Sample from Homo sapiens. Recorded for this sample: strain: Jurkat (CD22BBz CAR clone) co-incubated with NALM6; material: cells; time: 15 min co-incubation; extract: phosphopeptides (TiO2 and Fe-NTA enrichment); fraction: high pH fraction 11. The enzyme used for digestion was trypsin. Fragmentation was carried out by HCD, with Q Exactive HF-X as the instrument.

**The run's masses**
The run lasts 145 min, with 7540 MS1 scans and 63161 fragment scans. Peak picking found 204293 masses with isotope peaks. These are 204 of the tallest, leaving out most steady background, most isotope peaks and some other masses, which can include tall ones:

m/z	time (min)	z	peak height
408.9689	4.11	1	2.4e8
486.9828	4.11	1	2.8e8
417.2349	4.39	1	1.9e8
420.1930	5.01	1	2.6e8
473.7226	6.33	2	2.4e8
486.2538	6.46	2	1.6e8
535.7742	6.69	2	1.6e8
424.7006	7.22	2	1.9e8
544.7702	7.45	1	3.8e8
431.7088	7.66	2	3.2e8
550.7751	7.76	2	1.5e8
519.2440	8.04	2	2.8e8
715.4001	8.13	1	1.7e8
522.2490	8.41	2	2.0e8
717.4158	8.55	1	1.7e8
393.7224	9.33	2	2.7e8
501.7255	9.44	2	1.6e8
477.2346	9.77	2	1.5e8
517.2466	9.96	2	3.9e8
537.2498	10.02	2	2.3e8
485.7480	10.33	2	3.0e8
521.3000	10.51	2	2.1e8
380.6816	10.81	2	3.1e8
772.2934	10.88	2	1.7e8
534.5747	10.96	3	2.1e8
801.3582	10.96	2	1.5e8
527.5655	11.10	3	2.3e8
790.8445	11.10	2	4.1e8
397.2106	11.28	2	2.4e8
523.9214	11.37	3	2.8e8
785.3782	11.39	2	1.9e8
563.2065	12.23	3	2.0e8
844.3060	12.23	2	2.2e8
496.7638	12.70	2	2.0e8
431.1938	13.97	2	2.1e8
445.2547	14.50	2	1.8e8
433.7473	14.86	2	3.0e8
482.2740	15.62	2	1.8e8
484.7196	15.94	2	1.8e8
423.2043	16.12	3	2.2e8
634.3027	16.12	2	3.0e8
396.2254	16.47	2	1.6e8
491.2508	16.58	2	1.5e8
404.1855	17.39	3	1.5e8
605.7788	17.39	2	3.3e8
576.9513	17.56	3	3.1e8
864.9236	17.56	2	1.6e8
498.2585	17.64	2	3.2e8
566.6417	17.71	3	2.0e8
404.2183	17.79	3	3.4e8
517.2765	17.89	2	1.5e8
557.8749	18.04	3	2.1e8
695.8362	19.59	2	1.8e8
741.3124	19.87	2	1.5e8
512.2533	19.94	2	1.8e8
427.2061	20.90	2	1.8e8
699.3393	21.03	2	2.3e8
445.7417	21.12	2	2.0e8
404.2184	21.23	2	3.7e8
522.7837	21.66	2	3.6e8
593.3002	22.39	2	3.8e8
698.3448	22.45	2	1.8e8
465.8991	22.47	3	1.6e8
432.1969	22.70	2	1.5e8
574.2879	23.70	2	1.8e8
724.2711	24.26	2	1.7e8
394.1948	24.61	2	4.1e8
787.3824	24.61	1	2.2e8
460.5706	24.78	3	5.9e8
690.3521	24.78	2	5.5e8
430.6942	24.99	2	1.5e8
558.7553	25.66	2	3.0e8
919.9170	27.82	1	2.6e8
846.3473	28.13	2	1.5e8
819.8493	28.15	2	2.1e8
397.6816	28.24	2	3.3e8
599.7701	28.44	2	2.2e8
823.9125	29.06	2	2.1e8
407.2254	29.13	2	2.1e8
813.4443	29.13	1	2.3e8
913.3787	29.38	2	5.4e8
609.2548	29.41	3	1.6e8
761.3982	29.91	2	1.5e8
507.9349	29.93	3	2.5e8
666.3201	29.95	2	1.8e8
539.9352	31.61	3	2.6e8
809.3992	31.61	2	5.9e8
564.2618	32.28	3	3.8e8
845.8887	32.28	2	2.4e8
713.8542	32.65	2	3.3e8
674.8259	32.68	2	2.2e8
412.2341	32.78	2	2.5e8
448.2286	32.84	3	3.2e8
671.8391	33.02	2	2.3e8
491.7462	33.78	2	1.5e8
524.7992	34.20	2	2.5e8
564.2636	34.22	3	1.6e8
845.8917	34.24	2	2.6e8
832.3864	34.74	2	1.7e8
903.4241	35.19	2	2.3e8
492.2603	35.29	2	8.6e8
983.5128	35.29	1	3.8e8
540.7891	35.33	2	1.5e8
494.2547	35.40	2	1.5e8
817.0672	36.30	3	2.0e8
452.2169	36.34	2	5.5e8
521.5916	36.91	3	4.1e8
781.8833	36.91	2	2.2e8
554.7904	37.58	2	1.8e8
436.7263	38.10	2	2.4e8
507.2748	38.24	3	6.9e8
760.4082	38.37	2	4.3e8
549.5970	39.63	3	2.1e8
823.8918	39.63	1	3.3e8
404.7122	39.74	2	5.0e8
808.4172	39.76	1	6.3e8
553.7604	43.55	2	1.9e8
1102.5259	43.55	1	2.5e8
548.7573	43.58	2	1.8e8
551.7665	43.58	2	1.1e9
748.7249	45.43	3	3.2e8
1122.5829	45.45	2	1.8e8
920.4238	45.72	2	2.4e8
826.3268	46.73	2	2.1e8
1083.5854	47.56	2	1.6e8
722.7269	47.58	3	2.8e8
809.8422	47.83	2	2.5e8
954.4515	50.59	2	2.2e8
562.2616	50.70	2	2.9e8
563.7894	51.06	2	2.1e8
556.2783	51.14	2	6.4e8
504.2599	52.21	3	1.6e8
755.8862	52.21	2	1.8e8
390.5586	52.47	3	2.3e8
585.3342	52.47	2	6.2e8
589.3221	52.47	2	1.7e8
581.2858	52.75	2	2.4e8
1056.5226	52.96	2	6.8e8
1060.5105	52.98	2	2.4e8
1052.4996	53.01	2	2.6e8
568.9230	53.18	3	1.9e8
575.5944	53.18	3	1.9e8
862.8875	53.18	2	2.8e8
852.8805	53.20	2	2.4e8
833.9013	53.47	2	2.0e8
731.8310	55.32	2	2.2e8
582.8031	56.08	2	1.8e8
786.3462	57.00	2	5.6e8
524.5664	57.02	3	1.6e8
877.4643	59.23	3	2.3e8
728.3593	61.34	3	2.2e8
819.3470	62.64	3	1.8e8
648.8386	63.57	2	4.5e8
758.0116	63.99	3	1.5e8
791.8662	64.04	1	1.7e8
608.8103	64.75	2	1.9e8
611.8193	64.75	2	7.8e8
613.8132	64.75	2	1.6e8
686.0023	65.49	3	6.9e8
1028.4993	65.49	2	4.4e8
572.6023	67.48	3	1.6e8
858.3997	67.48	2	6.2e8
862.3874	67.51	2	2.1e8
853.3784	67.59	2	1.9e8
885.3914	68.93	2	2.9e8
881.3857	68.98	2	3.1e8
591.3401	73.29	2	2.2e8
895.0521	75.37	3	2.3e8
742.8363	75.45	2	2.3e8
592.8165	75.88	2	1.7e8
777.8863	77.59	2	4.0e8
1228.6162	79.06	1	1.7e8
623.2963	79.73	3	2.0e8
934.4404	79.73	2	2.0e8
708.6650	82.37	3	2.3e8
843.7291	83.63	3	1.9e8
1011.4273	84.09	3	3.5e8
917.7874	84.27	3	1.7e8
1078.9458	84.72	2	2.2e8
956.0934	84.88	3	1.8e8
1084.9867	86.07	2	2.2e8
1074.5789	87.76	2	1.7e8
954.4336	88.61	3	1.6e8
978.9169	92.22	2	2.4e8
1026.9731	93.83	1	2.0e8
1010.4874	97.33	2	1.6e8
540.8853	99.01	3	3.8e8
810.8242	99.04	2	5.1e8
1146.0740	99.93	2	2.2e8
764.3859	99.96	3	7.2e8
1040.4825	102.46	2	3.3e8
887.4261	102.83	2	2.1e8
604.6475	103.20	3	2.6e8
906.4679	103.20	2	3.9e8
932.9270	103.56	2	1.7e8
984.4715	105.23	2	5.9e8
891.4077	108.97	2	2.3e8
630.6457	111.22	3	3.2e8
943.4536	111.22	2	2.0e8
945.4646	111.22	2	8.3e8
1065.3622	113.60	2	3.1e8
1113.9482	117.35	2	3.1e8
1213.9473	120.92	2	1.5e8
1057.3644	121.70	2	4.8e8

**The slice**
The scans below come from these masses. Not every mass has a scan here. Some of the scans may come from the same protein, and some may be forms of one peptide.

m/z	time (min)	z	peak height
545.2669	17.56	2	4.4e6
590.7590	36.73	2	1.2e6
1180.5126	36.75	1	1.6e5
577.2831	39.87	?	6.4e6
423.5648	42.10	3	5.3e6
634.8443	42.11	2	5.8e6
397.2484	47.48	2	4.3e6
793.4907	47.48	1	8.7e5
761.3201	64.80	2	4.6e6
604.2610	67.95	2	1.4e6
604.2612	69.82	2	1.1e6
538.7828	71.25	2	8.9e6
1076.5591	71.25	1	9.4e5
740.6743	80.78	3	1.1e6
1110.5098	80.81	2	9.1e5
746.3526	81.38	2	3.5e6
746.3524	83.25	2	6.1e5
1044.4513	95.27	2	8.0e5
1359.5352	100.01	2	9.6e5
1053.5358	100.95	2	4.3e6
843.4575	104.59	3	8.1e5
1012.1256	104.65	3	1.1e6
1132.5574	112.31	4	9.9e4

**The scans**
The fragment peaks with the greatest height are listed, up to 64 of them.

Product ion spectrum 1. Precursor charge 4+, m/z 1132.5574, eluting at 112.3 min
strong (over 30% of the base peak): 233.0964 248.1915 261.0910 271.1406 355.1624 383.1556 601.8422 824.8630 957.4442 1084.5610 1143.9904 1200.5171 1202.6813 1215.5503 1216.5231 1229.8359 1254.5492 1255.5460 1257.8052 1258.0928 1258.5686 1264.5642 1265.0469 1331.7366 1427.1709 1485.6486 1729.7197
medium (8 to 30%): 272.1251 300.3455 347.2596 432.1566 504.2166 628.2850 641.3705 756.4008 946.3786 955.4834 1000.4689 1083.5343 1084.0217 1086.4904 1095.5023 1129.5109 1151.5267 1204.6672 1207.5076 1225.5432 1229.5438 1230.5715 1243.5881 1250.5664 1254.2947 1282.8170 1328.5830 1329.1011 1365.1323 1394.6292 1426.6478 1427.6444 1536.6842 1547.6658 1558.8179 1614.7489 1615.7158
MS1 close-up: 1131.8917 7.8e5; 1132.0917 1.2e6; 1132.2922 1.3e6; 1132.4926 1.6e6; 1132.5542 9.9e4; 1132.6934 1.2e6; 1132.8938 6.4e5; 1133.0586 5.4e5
Possible sequences: {"R[Label:13C(6)]TQS[Phospho]SGQDGR[Label:13C(6)]PQEEPPAEEDLQQITVQVEPAC[Carbamidomethyl]SVEIVVPK[Label:2H(4)]": "35%", "R[Label:13C(6)]TQSS[Phospho]GQDGR[Label:13C(6)]PQEEPPAEEDLQQITVQVEPAC[Carbamidomethyl]SVEIVVPK[Label:2H(4)]": "35%", "R[Label:13C(6)]T[Phospho]QSSGQDGR[Label:13C(6)]PQEEPPAEEDLQQITVQVEPAC[Carbamidomethyl]SVEIVVPK[Label:2H(4)]": "15%"}
The site of the modification is ambiguous.
Labelled peaks for the first candidate: 248.1915 is y2 | 347.2596 is y3 | 1202.6813 is y11 | 601.8422 is y11++ | 1331.7366 is y12 | 946.3786 is b8 | 824.8630 is b14++ | 957.4442 is b17++ | 1086.4904 is b19++ | 1143.9904 is b20++ | 1200.5171 is b21++ | 1264.5642 is b22++ | 1328.5830 is b23++ | 1151.5267 is b21-H3PO4++ | 1255.5460 is b22-H2O++ | 1426.6478 is b25-H2O++ | 355.1624 is internal PQE

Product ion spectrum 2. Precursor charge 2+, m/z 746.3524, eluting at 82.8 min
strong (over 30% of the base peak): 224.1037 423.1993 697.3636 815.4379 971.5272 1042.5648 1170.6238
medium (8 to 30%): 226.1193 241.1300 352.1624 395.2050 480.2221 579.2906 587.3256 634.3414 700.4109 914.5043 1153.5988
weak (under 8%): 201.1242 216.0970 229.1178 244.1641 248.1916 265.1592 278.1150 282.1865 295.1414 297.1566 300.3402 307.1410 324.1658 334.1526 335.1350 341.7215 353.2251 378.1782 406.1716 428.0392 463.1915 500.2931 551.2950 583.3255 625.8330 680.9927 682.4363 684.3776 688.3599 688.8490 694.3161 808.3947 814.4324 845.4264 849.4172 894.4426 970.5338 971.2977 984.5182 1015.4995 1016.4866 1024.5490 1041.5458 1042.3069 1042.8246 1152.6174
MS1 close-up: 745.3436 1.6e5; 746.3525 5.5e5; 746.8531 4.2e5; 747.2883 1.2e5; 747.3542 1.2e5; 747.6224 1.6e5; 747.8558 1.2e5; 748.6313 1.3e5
Possible sequences: {"GS[Phospho]PQAGVDLSFATR[Label:13C(6)]": "99%"}
Labelled peaks: 282.1865 is y2 | 353.2251 is y3 | 500.2931 is y4 | 587.3256 is y5 | 700.4109 is y6 | 815.4379 is y7 | 914.5043 is y8 | 971.5272 is y9 | 1042.5648 is y10 | 1170.6238 is y11 | 634.3414 is y12++ | 265.1592 is y2-NH3 | 1024.5490 is y10-H2O | 1152.6174 is y11-H2O | 1153.5988 is y11-NH3 | 625.8330 is y12-NH3++ | 224.1037 is b3-H3PO4 | 352.1624 is b4-H3PO4 | 423.1993 is b5-H3PO4 | 480.2221 is b6-H3PO4 | 579.2906 is b7-H3PO4 | 694.3161 is b8-H3PO4 | 697.3636 is precursor-H3PO4++ | 201.1242 is internal LS | 226.1193 is internal PQ | 229.1178 is internal DL | 297.1566 is internal PQA

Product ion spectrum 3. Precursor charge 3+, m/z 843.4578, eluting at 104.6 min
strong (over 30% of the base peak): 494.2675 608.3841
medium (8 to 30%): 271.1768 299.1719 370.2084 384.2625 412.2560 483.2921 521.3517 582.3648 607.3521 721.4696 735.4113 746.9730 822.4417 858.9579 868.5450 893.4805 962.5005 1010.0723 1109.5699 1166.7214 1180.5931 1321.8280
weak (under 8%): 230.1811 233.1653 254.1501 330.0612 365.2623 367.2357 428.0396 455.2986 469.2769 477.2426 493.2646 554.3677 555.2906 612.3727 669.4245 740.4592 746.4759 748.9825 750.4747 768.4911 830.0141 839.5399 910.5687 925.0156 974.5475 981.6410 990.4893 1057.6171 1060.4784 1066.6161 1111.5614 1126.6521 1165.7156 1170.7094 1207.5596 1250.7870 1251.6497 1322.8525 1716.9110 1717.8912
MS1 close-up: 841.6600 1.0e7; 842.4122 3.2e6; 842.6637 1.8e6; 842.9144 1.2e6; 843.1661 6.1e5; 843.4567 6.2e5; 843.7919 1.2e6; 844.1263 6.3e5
Possible sequences: {"GGALLAVK[Label:2H(4)]PLGPTAAFS[Phospho]ASQIPSER[Label:13C(6)]": "99%"}
Labelled peaks: 494.2675 is y4 | 607.3521 is y5 | 735.4113 is y6 | 822.4417 is y7 | 893.4805 is y8 | 1060.4784 is y9 | 299.1719 is b4 | 412.2560 is b5 | 483.2921 is b6 | 582.3648 is b7 | 981.6410 is b11 | 1250.7870 is b14 | 1321.8280 is b15 | 477.2426 is y4-NH3 | 962.5005 is y9-H3PO4 | 1109.5699 is y10-H3PO4 | 555.2906 is y10-H3PO4++ | 1251.6497 is y12-H3PO4 | 1716.9110 is y17-H3PO4 | 858.9579 is y17-H3PO4++ | 925.0156 is y18-H3PO4++ | 974.5475 is y19-H3PO4++ | 1010.0723 is y20-H3PO4++ | 1066.6161 is y21-H3PO4++ | 271.1768 is a4 | 384.2625 is a5 | 455.2986 is a6 | 554.3677 is a7 | 230.1811 is internal K[Label:2H(4)]P

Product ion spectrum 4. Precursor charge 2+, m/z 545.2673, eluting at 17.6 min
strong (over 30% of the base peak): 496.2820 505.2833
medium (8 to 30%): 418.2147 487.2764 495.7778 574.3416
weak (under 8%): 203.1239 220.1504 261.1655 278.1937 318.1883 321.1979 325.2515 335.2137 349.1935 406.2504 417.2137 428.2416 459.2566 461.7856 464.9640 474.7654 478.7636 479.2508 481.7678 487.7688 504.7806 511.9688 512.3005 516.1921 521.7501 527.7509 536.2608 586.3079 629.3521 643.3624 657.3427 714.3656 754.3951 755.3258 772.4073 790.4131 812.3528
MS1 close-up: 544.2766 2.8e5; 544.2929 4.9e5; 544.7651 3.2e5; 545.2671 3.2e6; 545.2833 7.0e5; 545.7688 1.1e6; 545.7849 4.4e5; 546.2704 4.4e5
Possible sequences: {"GR[Label:13C(6)]ES[Phospho]PAAGPR[Label:13C(6)]": "99%"}
Labelled peaks: 278.1937 is y2 | 335.2137 is y3 | 406.2504 is y4 | 574.3416 is y6 | 220.1504 is b2 | 349.1935 is b3 | 516.1921 is b4 | 755.3258 is b7 | 261.1655 is y2-NH3 | 318.1883 is y3-NH3 | 643.3624 is y7-H3PO4 | 772.4073 is y8-H3PO4 | 203.1239 is b2-NH3 | 418.2147 is b4-H3PO4 | 586.3079 is b6-H3PO4 | 657.3427 is b7-H3PO4 | 714.3656 is b8-H3PO4 | 321.1979 is a3 | 496.2820 is precursor-H3PO4++ | 536.2608 is precursor-H2O++

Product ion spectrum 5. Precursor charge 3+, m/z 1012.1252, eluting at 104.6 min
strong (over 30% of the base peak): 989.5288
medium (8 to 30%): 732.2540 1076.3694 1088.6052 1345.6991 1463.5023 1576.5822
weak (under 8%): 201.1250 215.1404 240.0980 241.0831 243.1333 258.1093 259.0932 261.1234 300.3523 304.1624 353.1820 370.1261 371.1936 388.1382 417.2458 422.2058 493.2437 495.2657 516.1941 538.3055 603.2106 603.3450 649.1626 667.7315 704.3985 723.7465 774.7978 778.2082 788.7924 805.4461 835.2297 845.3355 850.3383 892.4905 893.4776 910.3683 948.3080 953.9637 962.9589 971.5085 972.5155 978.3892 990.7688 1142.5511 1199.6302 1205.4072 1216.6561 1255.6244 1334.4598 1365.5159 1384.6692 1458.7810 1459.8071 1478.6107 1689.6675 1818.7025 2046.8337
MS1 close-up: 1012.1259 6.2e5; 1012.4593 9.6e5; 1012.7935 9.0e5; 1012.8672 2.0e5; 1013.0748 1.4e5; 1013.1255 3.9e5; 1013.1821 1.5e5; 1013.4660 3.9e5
Possible sequences: {"HS[Phospho]GGDDEGLQEEELIEQVPSTTSVIER": "99%"}
Labelled peaks: 304.1624 is y2 | 417.2458 is y3 | 603.3450 is y5 | 704.3985 is y6 | 805.4461 is y7 | 989.5288 is y9 | 495.2657 is y9++ | 1088.6052 is y10 | 1216.6561 is y11 | 1345.6991 is y12 | 1458.7810 is y13 | 649.1626 is b6 | 778.2082 is b7 | 835.2297 is b8 | 948.3080 is b9 | 1076.3694 is b10 | 1205.4072 is b11 | 603.2106 is b11++ | 1334.4598 is b12 | 667.7315 is b12++ | 1463.5023 is b13 | 732.2540 is b13++ | 1576.5822 is b14 | 788.7924 is b14++ | 1689.6675 is b15 | 845.3355 is b15++ | 1818.7025 is b16 | 971.5085 is y9-H2O | 972.5155 is y9-NH3 | 1199.6302 is y11-NH3 | 850.3383 is b9-H3PO4 | 978.3892 is b10-H3PO4 | 1365.5159 is b13-H3PO4 | 723.7465 is b13-NH3++ | 1478.6107 is b14-H3PO4 | 215.1404 is internal EL-CO | 240.0980 is internal QE-H2O | 241.0831 is internal EE-H2O | 243.1333 is internal EL | 258.1093 is internal QE | 259.0932 is internal EE | 353.1820 is internal LQE-H2O | 370.1261 is internal EEE-H2O | 371.1936 is internal LQE | 388.1382 is internal EEE | 516.1941 is internal QEEE

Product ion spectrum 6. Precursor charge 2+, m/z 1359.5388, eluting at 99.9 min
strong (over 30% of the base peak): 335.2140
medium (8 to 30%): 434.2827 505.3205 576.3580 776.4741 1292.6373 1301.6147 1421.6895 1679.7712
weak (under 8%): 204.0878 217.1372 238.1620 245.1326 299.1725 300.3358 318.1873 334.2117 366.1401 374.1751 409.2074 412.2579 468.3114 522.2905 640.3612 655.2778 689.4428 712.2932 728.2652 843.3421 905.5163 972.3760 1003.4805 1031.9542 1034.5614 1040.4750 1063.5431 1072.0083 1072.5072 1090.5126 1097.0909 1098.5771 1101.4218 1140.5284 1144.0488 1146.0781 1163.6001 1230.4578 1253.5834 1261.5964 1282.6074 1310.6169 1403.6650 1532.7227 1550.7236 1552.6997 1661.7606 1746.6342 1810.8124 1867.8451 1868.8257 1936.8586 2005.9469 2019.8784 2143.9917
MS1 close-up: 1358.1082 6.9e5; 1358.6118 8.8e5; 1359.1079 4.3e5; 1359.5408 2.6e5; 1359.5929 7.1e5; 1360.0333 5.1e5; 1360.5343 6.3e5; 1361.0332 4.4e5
Possible sequences: {"IMEET[Phospho]S[Phospho]GMEEEEEEESIAAVPGR[Label:13C(6)]": "99%"}
Labelled peaks: 238.1620 is y2 | 335.2140 is y3 | 434.2827 is y4 | 505.3205 is y5 | 576.3580 is y6 | 689.4428 is y7 | 776.4741 is y8 | 905.5163 is y9 | 1034.5614 is y10 | 1163.6001 is y11 | 1292.6373 is y12 | 1421.6895 is y13 | 1550.7236 is y14 | 1679.7712 is y15 | 1810.8124 is y16 | 1867.8451 is y17 | 245.1326 is b2 | 374.1751 is b3 | 318.1873 is y3-NH3 | 1532.7227 is y14-H2O | 1661.7606 is y15-H2O | 1936.8586 is y18-H3PO4 | 217.1372 is a2

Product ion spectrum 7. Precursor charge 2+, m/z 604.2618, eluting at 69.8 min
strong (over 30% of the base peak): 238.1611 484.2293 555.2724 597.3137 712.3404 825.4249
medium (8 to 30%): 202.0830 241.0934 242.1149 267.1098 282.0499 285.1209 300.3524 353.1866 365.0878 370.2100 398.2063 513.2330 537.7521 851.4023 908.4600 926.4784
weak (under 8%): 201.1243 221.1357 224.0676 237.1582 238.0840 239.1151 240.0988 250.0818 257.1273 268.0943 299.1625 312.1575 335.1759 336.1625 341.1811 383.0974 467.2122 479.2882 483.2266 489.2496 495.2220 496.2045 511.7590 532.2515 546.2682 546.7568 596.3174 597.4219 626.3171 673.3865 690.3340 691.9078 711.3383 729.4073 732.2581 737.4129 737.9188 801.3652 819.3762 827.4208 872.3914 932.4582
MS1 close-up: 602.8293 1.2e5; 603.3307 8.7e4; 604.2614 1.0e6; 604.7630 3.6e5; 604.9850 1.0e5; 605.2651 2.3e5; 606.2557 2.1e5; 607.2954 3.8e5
Possible sequences: {"S[Phospho]NTLDIMDGR[Label:13C(6)]": "70%", "SNT[Phospho]LDIMDGR[Label:13C(6)]": "30%"}
The site of the modification is ambiguous.
Labelled peaks for the first candidate: 238.1611 is y2 | 353.1866 is y3 | 484.2293 is y4 | 597.3137 is y5 | 299.1625 is y5++ | 712.3404 is y6 | 825.4249 is y7 | 926.4784 is y8 | 282.0499 is b2 | 383.0974 is b3 | 221.1357 is y2-NH3 | 335.1759 is y3-H2O | 336.1625 is y3-NH3 | 908.4600 is y8-H2O | 511.7590 is y9-H2O++ | 285.1209 is b3-H3PO4 | 365.0878 is b3-H2O | 398.2063 is b4-H3PO4 | 513.2330 is b5-H3PO4 | 626.3171 is b6-H3PO4 | 872.3914 is b8-H3PO4 | 555.2724 is precursor-H3PO4++

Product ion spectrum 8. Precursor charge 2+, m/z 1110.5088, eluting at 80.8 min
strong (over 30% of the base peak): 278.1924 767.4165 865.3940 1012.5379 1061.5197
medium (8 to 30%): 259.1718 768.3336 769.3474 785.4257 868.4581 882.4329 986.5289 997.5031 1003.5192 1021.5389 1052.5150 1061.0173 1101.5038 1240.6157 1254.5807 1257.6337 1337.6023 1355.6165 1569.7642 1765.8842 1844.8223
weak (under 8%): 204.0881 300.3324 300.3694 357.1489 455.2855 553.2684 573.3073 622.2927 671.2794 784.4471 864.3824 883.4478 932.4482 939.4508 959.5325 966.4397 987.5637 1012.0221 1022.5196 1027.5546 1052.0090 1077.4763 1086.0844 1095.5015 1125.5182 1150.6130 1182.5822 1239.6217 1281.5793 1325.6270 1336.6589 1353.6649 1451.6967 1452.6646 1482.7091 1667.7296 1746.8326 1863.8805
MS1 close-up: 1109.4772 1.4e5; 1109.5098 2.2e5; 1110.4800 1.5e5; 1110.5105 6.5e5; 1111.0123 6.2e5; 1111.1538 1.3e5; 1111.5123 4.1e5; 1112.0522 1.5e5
Possible sequences: {"K[Label:2H(4)]GS[Phospho]PVSEIGWETPPPES[Phospho]PR[Label:13C(6)]": "99%"}
Labelled peaks: 278.1924 is y2 | 671.2794 is y5 | 768.3336 is y6 | 865.3940 is y7 | 966.4397 is y8 | 1095.5015 is y9 | 1281.5793 is y10 | 1667.7296 is y14 | 1863.8805 is y16 | 932.4482 is y16++ | 357.1489 is b3 | 553.2684 is b5 | 769.3474 is b7 | 882.4329 is b8 | 939.4508 is b9 | 1125.5182 is b10 | 1254.5807 is b11 | 1355.6165 is b12 | 1452.6646 is b13 | 573.3073 is y5-H3PO4 | 767.4165 is y7-H3PO4 | 868.4581 is y8-H3PO4 | 997.5031 is y9-H3PO4 | 1077.4763 is y9-H2O | 1240.6157 is y11-H3PO4 | 1353.6649 is y12-H3PO4 | 1482.7091 is y13-H3PO4 | 1569.7642 is y14-H3PO4 | 1765.8842 is y16-H3PO4 | 883.4478 is y16-H3PO4++ | 259.1718 is b3-H3PO4 | 455.2855 is b5-H3PO4 | 622.2927 is b6-H2O | 784.4471 is b8-H3PO4 | 1027.5546 is b10-H3PO4 | 1257.6337 is b12-H3PO4 | 1337.6023 is b12-H2O | 1844.8223 is b17-H3PO4 | 1061.5197 is precursor-H3PO4++ | 1101.5038 is precursor-H2O++

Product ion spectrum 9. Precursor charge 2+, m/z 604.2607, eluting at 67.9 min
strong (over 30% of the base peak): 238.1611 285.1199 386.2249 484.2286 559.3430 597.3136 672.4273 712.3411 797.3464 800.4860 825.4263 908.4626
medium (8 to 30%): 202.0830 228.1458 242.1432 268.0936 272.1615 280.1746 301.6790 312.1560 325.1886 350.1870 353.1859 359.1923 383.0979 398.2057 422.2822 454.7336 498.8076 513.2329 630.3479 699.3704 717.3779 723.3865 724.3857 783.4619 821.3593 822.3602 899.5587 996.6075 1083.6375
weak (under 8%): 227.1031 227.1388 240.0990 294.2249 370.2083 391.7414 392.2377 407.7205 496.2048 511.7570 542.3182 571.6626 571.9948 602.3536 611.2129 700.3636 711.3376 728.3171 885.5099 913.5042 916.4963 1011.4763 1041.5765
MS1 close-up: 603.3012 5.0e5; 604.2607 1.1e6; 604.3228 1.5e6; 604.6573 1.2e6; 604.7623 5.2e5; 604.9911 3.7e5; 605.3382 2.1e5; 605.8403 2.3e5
Possible sequences: {"SNT[Phospho]LDIMDGR[Label:13C(6)]": "99%"}
Labelled peaks: 238.1611 is y2 | 353.1859 is y3 | 484.2286 is y4 | 597.3136 is y5 | 712.3411 is y6 | 825.4263 is y7 | 202.0830 is b2 | 383.0979 is b3 | 611.2129 is b5 | 908.4626 is y8-H3PO4 | 454.7336 is y8-H3PO4++ | 511.7570 is y9-H3PO4++ | 285.1199 is b3-H3PO4 | 398.2057 is b4-H3PO4 | 513.2329 is b5-H3PO4

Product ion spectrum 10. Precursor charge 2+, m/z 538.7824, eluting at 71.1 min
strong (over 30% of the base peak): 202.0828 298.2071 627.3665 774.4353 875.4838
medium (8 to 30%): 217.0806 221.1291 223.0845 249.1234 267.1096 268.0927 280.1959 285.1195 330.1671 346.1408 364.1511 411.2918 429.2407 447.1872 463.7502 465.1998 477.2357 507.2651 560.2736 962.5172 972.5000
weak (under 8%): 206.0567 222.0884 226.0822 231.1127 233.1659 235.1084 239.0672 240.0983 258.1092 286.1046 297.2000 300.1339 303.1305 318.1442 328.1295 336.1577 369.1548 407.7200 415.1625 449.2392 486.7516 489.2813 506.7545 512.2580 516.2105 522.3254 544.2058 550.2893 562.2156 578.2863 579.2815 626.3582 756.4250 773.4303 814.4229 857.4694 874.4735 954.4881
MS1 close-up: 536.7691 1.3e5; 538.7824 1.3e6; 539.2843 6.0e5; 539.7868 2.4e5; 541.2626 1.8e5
Possible sequences: {"NSTFSEIFK[Label:2H(4)]": "99%"}
Labelled peaks: 298.2071 is y2 | 411.2918 is y3 | 627.3665 is y5 | 774.4353 is y6 | 875.4838 is y7 | 962.5172 is y8 | 202.0828 is b2 | 303.1305 is b3 | 280.1959 is y2-H2O | 522.3254 is y4-H2O | 756.4250 is y6-H2O | 857.4694 is y7-H2O | 429.2407 is y7-H2O++ | 285.1195 is b3-H2O | 286.1046 is b3-NH3 | 217.0806 is internal SE | 221.1291 is internal TF-CO | 231.1127 is internal TF-H2O | 235.1084 is internal FS | 249.1234 is internal TF | 318.1442 is internal STF-H2O | 330.1671 is internal SEI | 336.1577 is internal STF | 346.1408 is internal FSE-H2O | 364.1511 is internal FSE | 465.1998 is internal TFSE | 477.2357 is internal FSEI

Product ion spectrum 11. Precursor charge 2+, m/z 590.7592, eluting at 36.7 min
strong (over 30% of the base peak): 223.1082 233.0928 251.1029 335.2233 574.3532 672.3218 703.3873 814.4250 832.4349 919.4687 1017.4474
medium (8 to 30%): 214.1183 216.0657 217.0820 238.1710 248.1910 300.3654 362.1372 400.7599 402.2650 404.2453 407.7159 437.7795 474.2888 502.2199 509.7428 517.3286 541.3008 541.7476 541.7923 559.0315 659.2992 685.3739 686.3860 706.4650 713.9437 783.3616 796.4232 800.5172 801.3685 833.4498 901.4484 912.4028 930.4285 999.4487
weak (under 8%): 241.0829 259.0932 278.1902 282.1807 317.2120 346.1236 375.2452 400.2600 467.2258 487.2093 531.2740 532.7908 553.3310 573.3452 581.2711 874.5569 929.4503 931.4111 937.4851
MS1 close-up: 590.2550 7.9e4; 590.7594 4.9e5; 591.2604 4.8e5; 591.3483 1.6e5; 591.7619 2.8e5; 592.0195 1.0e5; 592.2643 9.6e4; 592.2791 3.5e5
Possible sequences: {"YSEEGLS[Phospho]PSK[Label:2H(4)]": "99%"}
Labelled peaks: 238.1710 is y2 | 335.2233 is y3 | 502.2199 is y4 | 672.3218 is y6 | 801.3685 is y7 | 930.4285 is y8 | 1017.4474 is y9 | 251.1029 is b2 | 317.2120 is y3-H2O | 404.2453 is y4-H3PO4 | 517.3286 is y5-H3PO4 | 574.3532 is y6-H3PO4 | 703.3873 is y7-H3PO4 | 783.3616 is y7-H2O | 832.4349 is y8-H3PO4 | 912.4028 is y8-H2O | 919.4687 is y9-H3PO4 | 999.4487 is y9-H2O | 233.0928 is b2-H2O | 362.1372 is b3-H2O | 223.1082 is a2 | 217.0820 is internal SE | 241.0829 is internal EE-H2O | 259.0932 is internal EE | 346.1236 is internal SEE

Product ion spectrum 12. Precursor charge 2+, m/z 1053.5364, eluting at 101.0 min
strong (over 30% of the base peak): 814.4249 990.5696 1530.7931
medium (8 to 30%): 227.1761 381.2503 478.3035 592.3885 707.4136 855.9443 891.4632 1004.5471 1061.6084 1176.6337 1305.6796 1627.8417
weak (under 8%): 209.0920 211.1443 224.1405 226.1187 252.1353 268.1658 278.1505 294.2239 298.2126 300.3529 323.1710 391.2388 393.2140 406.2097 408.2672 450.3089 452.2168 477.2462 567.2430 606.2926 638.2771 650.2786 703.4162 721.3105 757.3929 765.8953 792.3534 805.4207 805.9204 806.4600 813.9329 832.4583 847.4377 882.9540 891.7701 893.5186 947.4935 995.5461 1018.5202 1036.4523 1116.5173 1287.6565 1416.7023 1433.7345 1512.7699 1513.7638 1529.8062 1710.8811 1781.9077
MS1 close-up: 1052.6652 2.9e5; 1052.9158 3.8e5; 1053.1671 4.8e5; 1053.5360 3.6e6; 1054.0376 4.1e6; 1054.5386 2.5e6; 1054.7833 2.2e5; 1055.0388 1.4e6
Possible sequences: {"ILAT[Phospho]PPQEDAPSVDIANIR[Label:13C(6)]": "99%"}
Labelled peaks: 294.2239 is y2 | 408.2672 is y3 | 592.3885 is y5 | 707.4136 is y6 | 893.5186 is y8 | 990.5696 is y9 | 1061.6084 is y10 | 1176.6337 is y11 | 1305.6796 is y12 | 1433.7345 is y13 | 1530.7931 is y14 | 765.8953 is y14++ | 1627.8417 is y15 | 814.4249 is y15++ | 227.1761 is b2 | 298.2126 is b3 | 391.2388 is y3-NH3 | 1287.6565 is y12-H2O | 1512.7699 is y14-H2O | 1513.7638 is y14-NH3 | 805.4207 is y15-H2O++ | 1710.8811 is y16-H3PO4 | 855.9443 is y16-H3PO4++ | 1781.9077 is y17-H3PO4 | 891.4632 is y17-H3PO4++ | 381.2503 is b4-H3PO4 | 478.3035 is b5-H3PO4 | 703.4162 is b7-H3PO4 | 832.4583 is b8-H3PO4 | 947.4935 is b9-H3PO4 | 1018.5202 is b10-H3PO4 | 1416.7023 is b14-H3PO4 | 1004.5471 is precursor-H3PO4++ | 226.1187 is internal PQ | 323.1710 is internal PPQ | 452.2168 is internal PPQE | 567.2430 is internal PPQED | 638.2771 is internal PPQEDA | 805.9204 is y15-H2O++ M+1

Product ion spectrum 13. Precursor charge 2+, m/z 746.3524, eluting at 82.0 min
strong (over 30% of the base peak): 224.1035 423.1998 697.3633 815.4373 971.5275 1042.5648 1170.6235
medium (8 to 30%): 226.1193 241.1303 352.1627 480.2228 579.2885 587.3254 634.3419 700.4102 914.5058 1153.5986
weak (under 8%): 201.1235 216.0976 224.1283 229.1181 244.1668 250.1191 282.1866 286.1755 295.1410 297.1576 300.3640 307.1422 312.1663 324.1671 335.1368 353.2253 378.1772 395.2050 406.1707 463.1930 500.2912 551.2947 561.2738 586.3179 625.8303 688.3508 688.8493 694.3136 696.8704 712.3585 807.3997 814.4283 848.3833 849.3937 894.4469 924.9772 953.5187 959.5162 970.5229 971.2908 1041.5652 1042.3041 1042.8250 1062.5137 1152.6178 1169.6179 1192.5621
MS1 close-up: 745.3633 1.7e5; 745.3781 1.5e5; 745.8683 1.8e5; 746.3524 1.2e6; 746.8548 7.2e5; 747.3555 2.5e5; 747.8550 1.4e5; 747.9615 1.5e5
Same precursor as scan 2. Shared peaks include that scan's y5, y6, y7, y8, y9, y10, y11 and y12++.
Possible sequences: {"GS[Phospho]PQAGVDLSFATR[Label:13C(6)]": "99%"}
Labelled peaks: 282.1866 is y2 | 353.2253 is y3 | 500.2912 is y4 | 587.3254 is y5 | 700.4102 is y6 | 815.4373 is y7 | 914.5058 is y8 | 971.5275 is y9 | 1042.5648 is y10 | 1170.6235 is y11 | 634.3419 is y12++ | 953.5187 is y9-H2O | 1152.6178 is y11-H2O | 1153.5986 is y11-NH3 | 625.8303 is y12-NH3++ | 224.1035 is b3-H3PO4 | 352.1627 is b4-H3PO4 | 423.1998 is b5-H3PO4 | 480.2228 is b6-H3PO4 | 579.2885 is b7-H3PO4 | 694.3136 is b8-H3PO4 | 807.3997 is b9-H3PO4 | 697.3633 is precursor-H3PO4++ | 201.1235 is internal LS | 226.1193 is internal PQ | 229.1181 is internal DL | 297.1576 is internal PQA

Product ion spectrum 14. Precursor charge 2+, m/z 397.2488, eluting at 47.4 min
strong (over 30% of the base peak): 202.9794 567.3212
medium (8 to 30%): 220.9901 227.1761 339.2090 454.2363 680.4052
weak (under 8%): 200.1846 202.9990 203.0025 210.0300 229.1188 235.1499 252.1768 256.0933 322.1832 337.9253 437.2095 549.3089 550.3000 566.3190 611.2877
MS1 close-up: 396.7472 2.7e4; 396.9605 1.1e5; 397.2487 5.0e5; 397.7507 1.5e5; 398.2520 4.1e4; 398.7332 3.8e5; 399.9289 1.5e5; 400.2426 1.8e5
Possible sequences: {"LILDSAR[Label:13C(6)]": "99%"}
Labelled peaks: 252.1768 is y2 | 339.2090 is y3 | 454.2363 is y4 | 567.3212 is y5 | 680.4052 is y6 | 227.1761 is b2 | 235.1499 is y2-NH3 | 322.1832 is y3-NH3 | 437.2095 is y4-NH3 | 549.3089 is y5-H2O | 550.3000 is y5-NH3 | 229.1188 is internal LD

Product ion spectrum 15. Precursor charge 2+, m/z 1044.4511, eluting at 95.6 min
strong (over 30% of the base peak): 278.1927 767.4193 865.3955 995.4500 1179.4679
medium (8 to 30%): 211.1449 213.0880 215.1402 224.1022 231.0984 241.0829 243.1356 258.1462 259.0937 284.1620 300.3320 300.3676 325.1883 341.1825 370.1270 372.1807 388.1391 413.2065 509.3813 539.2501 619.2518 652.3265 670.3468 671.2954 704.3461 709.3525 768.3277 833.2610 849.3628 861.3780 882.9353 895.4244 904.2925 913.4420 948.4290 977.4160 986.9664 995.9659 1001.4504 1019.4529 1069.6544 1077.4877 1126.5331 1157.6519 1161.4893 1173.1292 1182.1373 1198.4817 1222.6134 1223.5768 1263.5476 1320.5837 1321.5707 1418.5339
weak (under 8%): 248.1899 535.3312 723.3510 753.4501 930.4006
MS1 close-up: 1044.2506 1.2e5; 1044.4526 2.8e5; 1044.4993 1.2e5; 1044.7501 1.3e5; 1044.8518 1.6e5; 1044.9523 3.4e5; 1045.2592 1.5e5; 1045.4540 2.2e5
Against scan 8, the neutral mass is about 132.12 Da lighter. Shared peaks include scan 8's y2, y5, y6 and y7.
Possible sequences: {"GSPVSEIGWET[Phospho]PPPES[Phospho]PR[Label:13C(6)]": "99%"}
Labelled peaks: 278.1927 is y2 | 671.2954 is y5 | 768.3277 is y6 | 865.3955 is y7 | 1418.5339 is y11 | 341.1825 is b4 | 670.3468 is b7 | 913.4420 is b9 | 767.4193 is y7-H3PO4 | 948.4290 is y8-H3PO4 | 1077.4877 is y9-H3PO4 | 1263.5476 is y10-H3PO4 | 1320.5837 is y11-H3PO4 | 224.1022 is b3-H2O | 539.2501 is b6-H2O | 652.3265 is b7-H2O | 709.3525 is b8-H2O | 895.4244 is b9-H2O | 995.4500 is precursor-H3PO4++ | 215.1402 is internal EI-CO | 243.1356 is internal EI | 284.1620 is internal SPV | 413.2065 is internal PVSE

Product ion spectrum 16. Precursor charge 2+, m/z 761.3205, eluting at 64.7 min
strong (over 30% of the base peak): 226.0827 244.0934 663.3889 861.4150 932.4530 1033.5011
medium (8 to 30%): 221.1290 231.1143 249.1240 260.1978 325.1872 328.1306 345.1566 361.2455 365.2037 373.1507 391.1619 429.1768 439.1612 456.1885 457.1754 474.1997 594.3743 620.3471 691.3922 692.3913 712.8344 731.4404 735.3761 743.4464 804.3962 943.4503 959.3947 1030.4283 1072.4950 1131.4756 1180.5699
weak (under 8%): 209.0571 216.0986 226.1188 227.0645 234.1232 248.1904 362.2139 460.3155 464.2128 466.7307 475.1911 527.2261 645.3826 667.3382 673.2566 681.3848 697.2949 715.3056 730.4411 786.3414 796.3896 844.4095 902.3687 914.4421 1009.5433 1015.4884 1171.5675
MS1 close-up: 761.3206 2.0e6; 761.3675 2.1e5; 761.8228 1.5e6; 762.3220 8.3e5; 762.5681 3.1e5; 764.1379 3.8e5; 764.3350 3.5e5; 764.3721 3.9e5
Possible sequences: {"ENFTAGS[Phospho]DC[Carbamidomethyl]VTLK": "99%"}
Labelled peaks: 260.1978 is y2 | 361.2455 is y3 | 460.3155 is y4 | 620.3471 is y5 | 735.3761 is y6 | 902.3687 is y7 | 959.3947 is y8 | 1030.4283 is y9 | 1131.4756 is y10 | 244.0934 is b2 | 391.1619 is b3 | 804.3962 is y7-H3PO4 | 861.4150 is y8-H3PO4 | 932.4530 is y9-H3PO4 | 466.7307 is y9-H3PO4++ | 1033.5011 is y10-H3PO4 | 1180.5699 is y11-H3PO4 | 226.0827 is b2-H2O | 227.0645 is b2-NH3 | 373.1507 is b3-H2O | 474.1997 is b4-H2O | 216.0986 is a2 | 221.1290 is internal FT-CO | 231.1143 is internal FT-H2O | 249.1240 is internal FT

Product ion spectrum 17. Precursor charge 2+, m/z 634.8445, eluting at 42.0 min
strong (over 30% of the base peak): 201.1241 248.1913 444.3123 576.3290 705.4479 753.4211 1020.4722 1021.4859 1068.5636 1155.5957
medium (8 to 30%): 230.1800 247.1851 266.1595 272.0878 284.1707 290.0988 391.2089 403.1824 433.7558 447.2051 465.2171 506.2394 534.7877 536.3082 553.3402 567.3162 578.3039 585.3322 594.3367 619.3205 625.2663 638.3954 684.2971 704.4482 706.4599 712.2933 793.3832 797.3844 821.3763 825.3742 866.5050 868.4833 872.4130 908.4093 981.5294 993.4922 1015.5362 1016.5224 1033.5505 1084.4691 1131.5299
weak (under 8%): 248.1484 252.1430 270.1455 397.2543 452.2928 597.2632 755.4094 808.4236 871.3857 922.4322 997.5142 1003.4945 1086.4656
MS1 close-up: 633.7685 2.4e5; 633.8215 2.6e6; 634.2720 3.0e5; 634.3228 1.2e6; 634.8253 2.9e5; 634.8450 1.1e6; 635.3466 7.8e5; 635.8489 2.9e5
Possible sequences: {"ISSDLDGHPVPK[Label:2H(4)]": "99%"}
Labelled peaks: 248.1913 is y2 | 444.3123 is y4 | 638.3954 is y6 | 753.4211 is y7 | 866.5050 is y8 | 433.7558 is y8++ | 981.5294 is y9 | 1068.5636 is y10 | 534.7877 is y10++ | 1155.5957 is y11 | 578.3039 is y11++ | 201.1241 is b2 | 403.1824 is b4 | 825.3742 is b8 | 922.4322 is b9 | 230.1800 is y2-H2O | 270.1455 is b3-H2O | 1003.4945 is b10-H2O | 797.3844 is a8 | 272.0878 is internal SSD-H2O | 290.0988 is internal SSD | 391.2089 is internal GHPV

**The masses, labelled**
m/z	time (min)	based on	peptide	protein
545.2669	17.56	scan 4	GR[Label:13C(6)]ES[Phospho]PAAGPR[Label:13C(6)]	BAZ2A
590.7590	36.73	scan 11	YSEEGLS[Phospho]PSK[Label:2H(4)]	BAZ2A
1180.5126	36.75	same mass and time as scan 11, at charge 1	YSEEGLS[Phospho]PSK[Label:2H(4)]	BAZ2A
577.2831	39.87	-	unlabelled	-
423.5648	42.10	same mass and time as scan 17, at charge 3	ISSDLDGHPVPK[Label:2H(4)]	TKT
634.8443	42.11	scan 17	ISSDLDGHPVPK[Label:2H(4)]	TKT
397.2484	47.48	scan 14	LILDSAR[Label:13C(6)]	TKT
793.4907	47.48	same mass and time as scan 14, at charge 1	LILDSAR[Label:13C(6)]	TKT
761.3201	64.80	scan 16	ENFTAGS[Phospho]DC[Carbamidomethyl]VTLK	FAM110C
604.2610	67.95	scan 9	SNT[Phospho]LDIMDGR[Label:13C(6)]	FRYL
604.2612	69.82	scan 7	S[Phospho]NTLDIMDGR[Label:13C(6)] (site uncertain)	FRYL
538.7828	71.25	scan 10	NSTFSEIFK[Label:2H(4)]	TKT
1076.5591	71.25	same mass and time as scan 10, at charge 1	NSTFSEIFK[Label:2H(4)]	TKT
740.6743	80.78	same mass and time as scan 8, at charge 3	K[Label:2H(4)]GS[Phospho]PVSEIGWETPPPES[Phospho]PR[Label:13C(6)]	SNTB1
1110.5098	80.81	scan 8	K[Label:2H(4)]GS[Phospho]PVSEIGWETPPPES[Phospho]PR[Label:13C(6)]	SNTB1
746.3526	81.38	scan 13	GS[Phospho]PQAGVDLSFATR[Label:13C(6)]	SNTB1
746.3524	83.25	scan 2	GS[Phospho]PQAGVDLSFATR[Label:13C(6)]	SNTB1
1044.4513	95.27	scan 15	GSPVSEIGWET[Phospho]PPPES[Phospho]PR[Label:13C(6)]	SNTB1
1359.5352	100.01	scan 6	IMEET[Phospho]S[Phospho]GMEEEEEEESIAAVPGR[Label:13C(6)]	BAZ2A
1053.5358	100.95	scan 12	ILAT[Phospho]PPQEDAPSVDIANIR[Label:13C(6)]	TKT
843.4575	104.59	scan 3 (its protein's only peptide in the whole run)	GGALLAVK[Label:2H(4)]PLGPTAAFS[Phospho]ASQIPSER[Label:13C(6)]	PIP5K1C (rests on one peptide)
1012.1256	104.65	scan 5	HS[Phospho]GGDDEGLQEEELIEQVPSTTSVIER	FAM110C
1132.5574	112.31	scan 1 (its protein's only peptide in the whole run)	R[Label:13C(6)]TQS[Phospho]SGQDGR[Label:13C(6)]PQEEPPAEEDLQQITVQVEPAC[Carbamidomethyl]SVEIVVPK[Label:2H(4)] (site uncertain)	PIP5K1C (rests on one peptide)

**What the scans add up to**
- Scans 1 and 3: 2 peptides of Phosphatidylinositol 4-phosphate 5-kinase type-1 gamma (PIP5K1C, O60331). These scans cover residues 460-484 and 552-591 of its 668 residues.
- Scans 2, 8, 13 and 15: 3 peptides of Beta-1-syntrophin (SNTB1, Q13884). These scans cover residues 203-221 and 388-401 of its 538 residues.
- Scans 4, 6 and 11: 3 peptides of Bromodomain adjacent to zinc finger domain protein 2A (BAZ2A, Q9UIF9). These scans cover residues 1046-1068 and 1767-1786 of its 1905 residues.
- Scans 5 and 16: 2 peptides of Protein FAM110C (FAM110C, Q1W6H9). These scans cover residues 235-247 and 263-289 of its 321 residues.
- Scans 10, 12, 14 and 17: 4 peptides of Transketolase (TKT, P29401). These scans cover residues 103-114, 284-302, 344-352 and 544-550 of its 623 residues.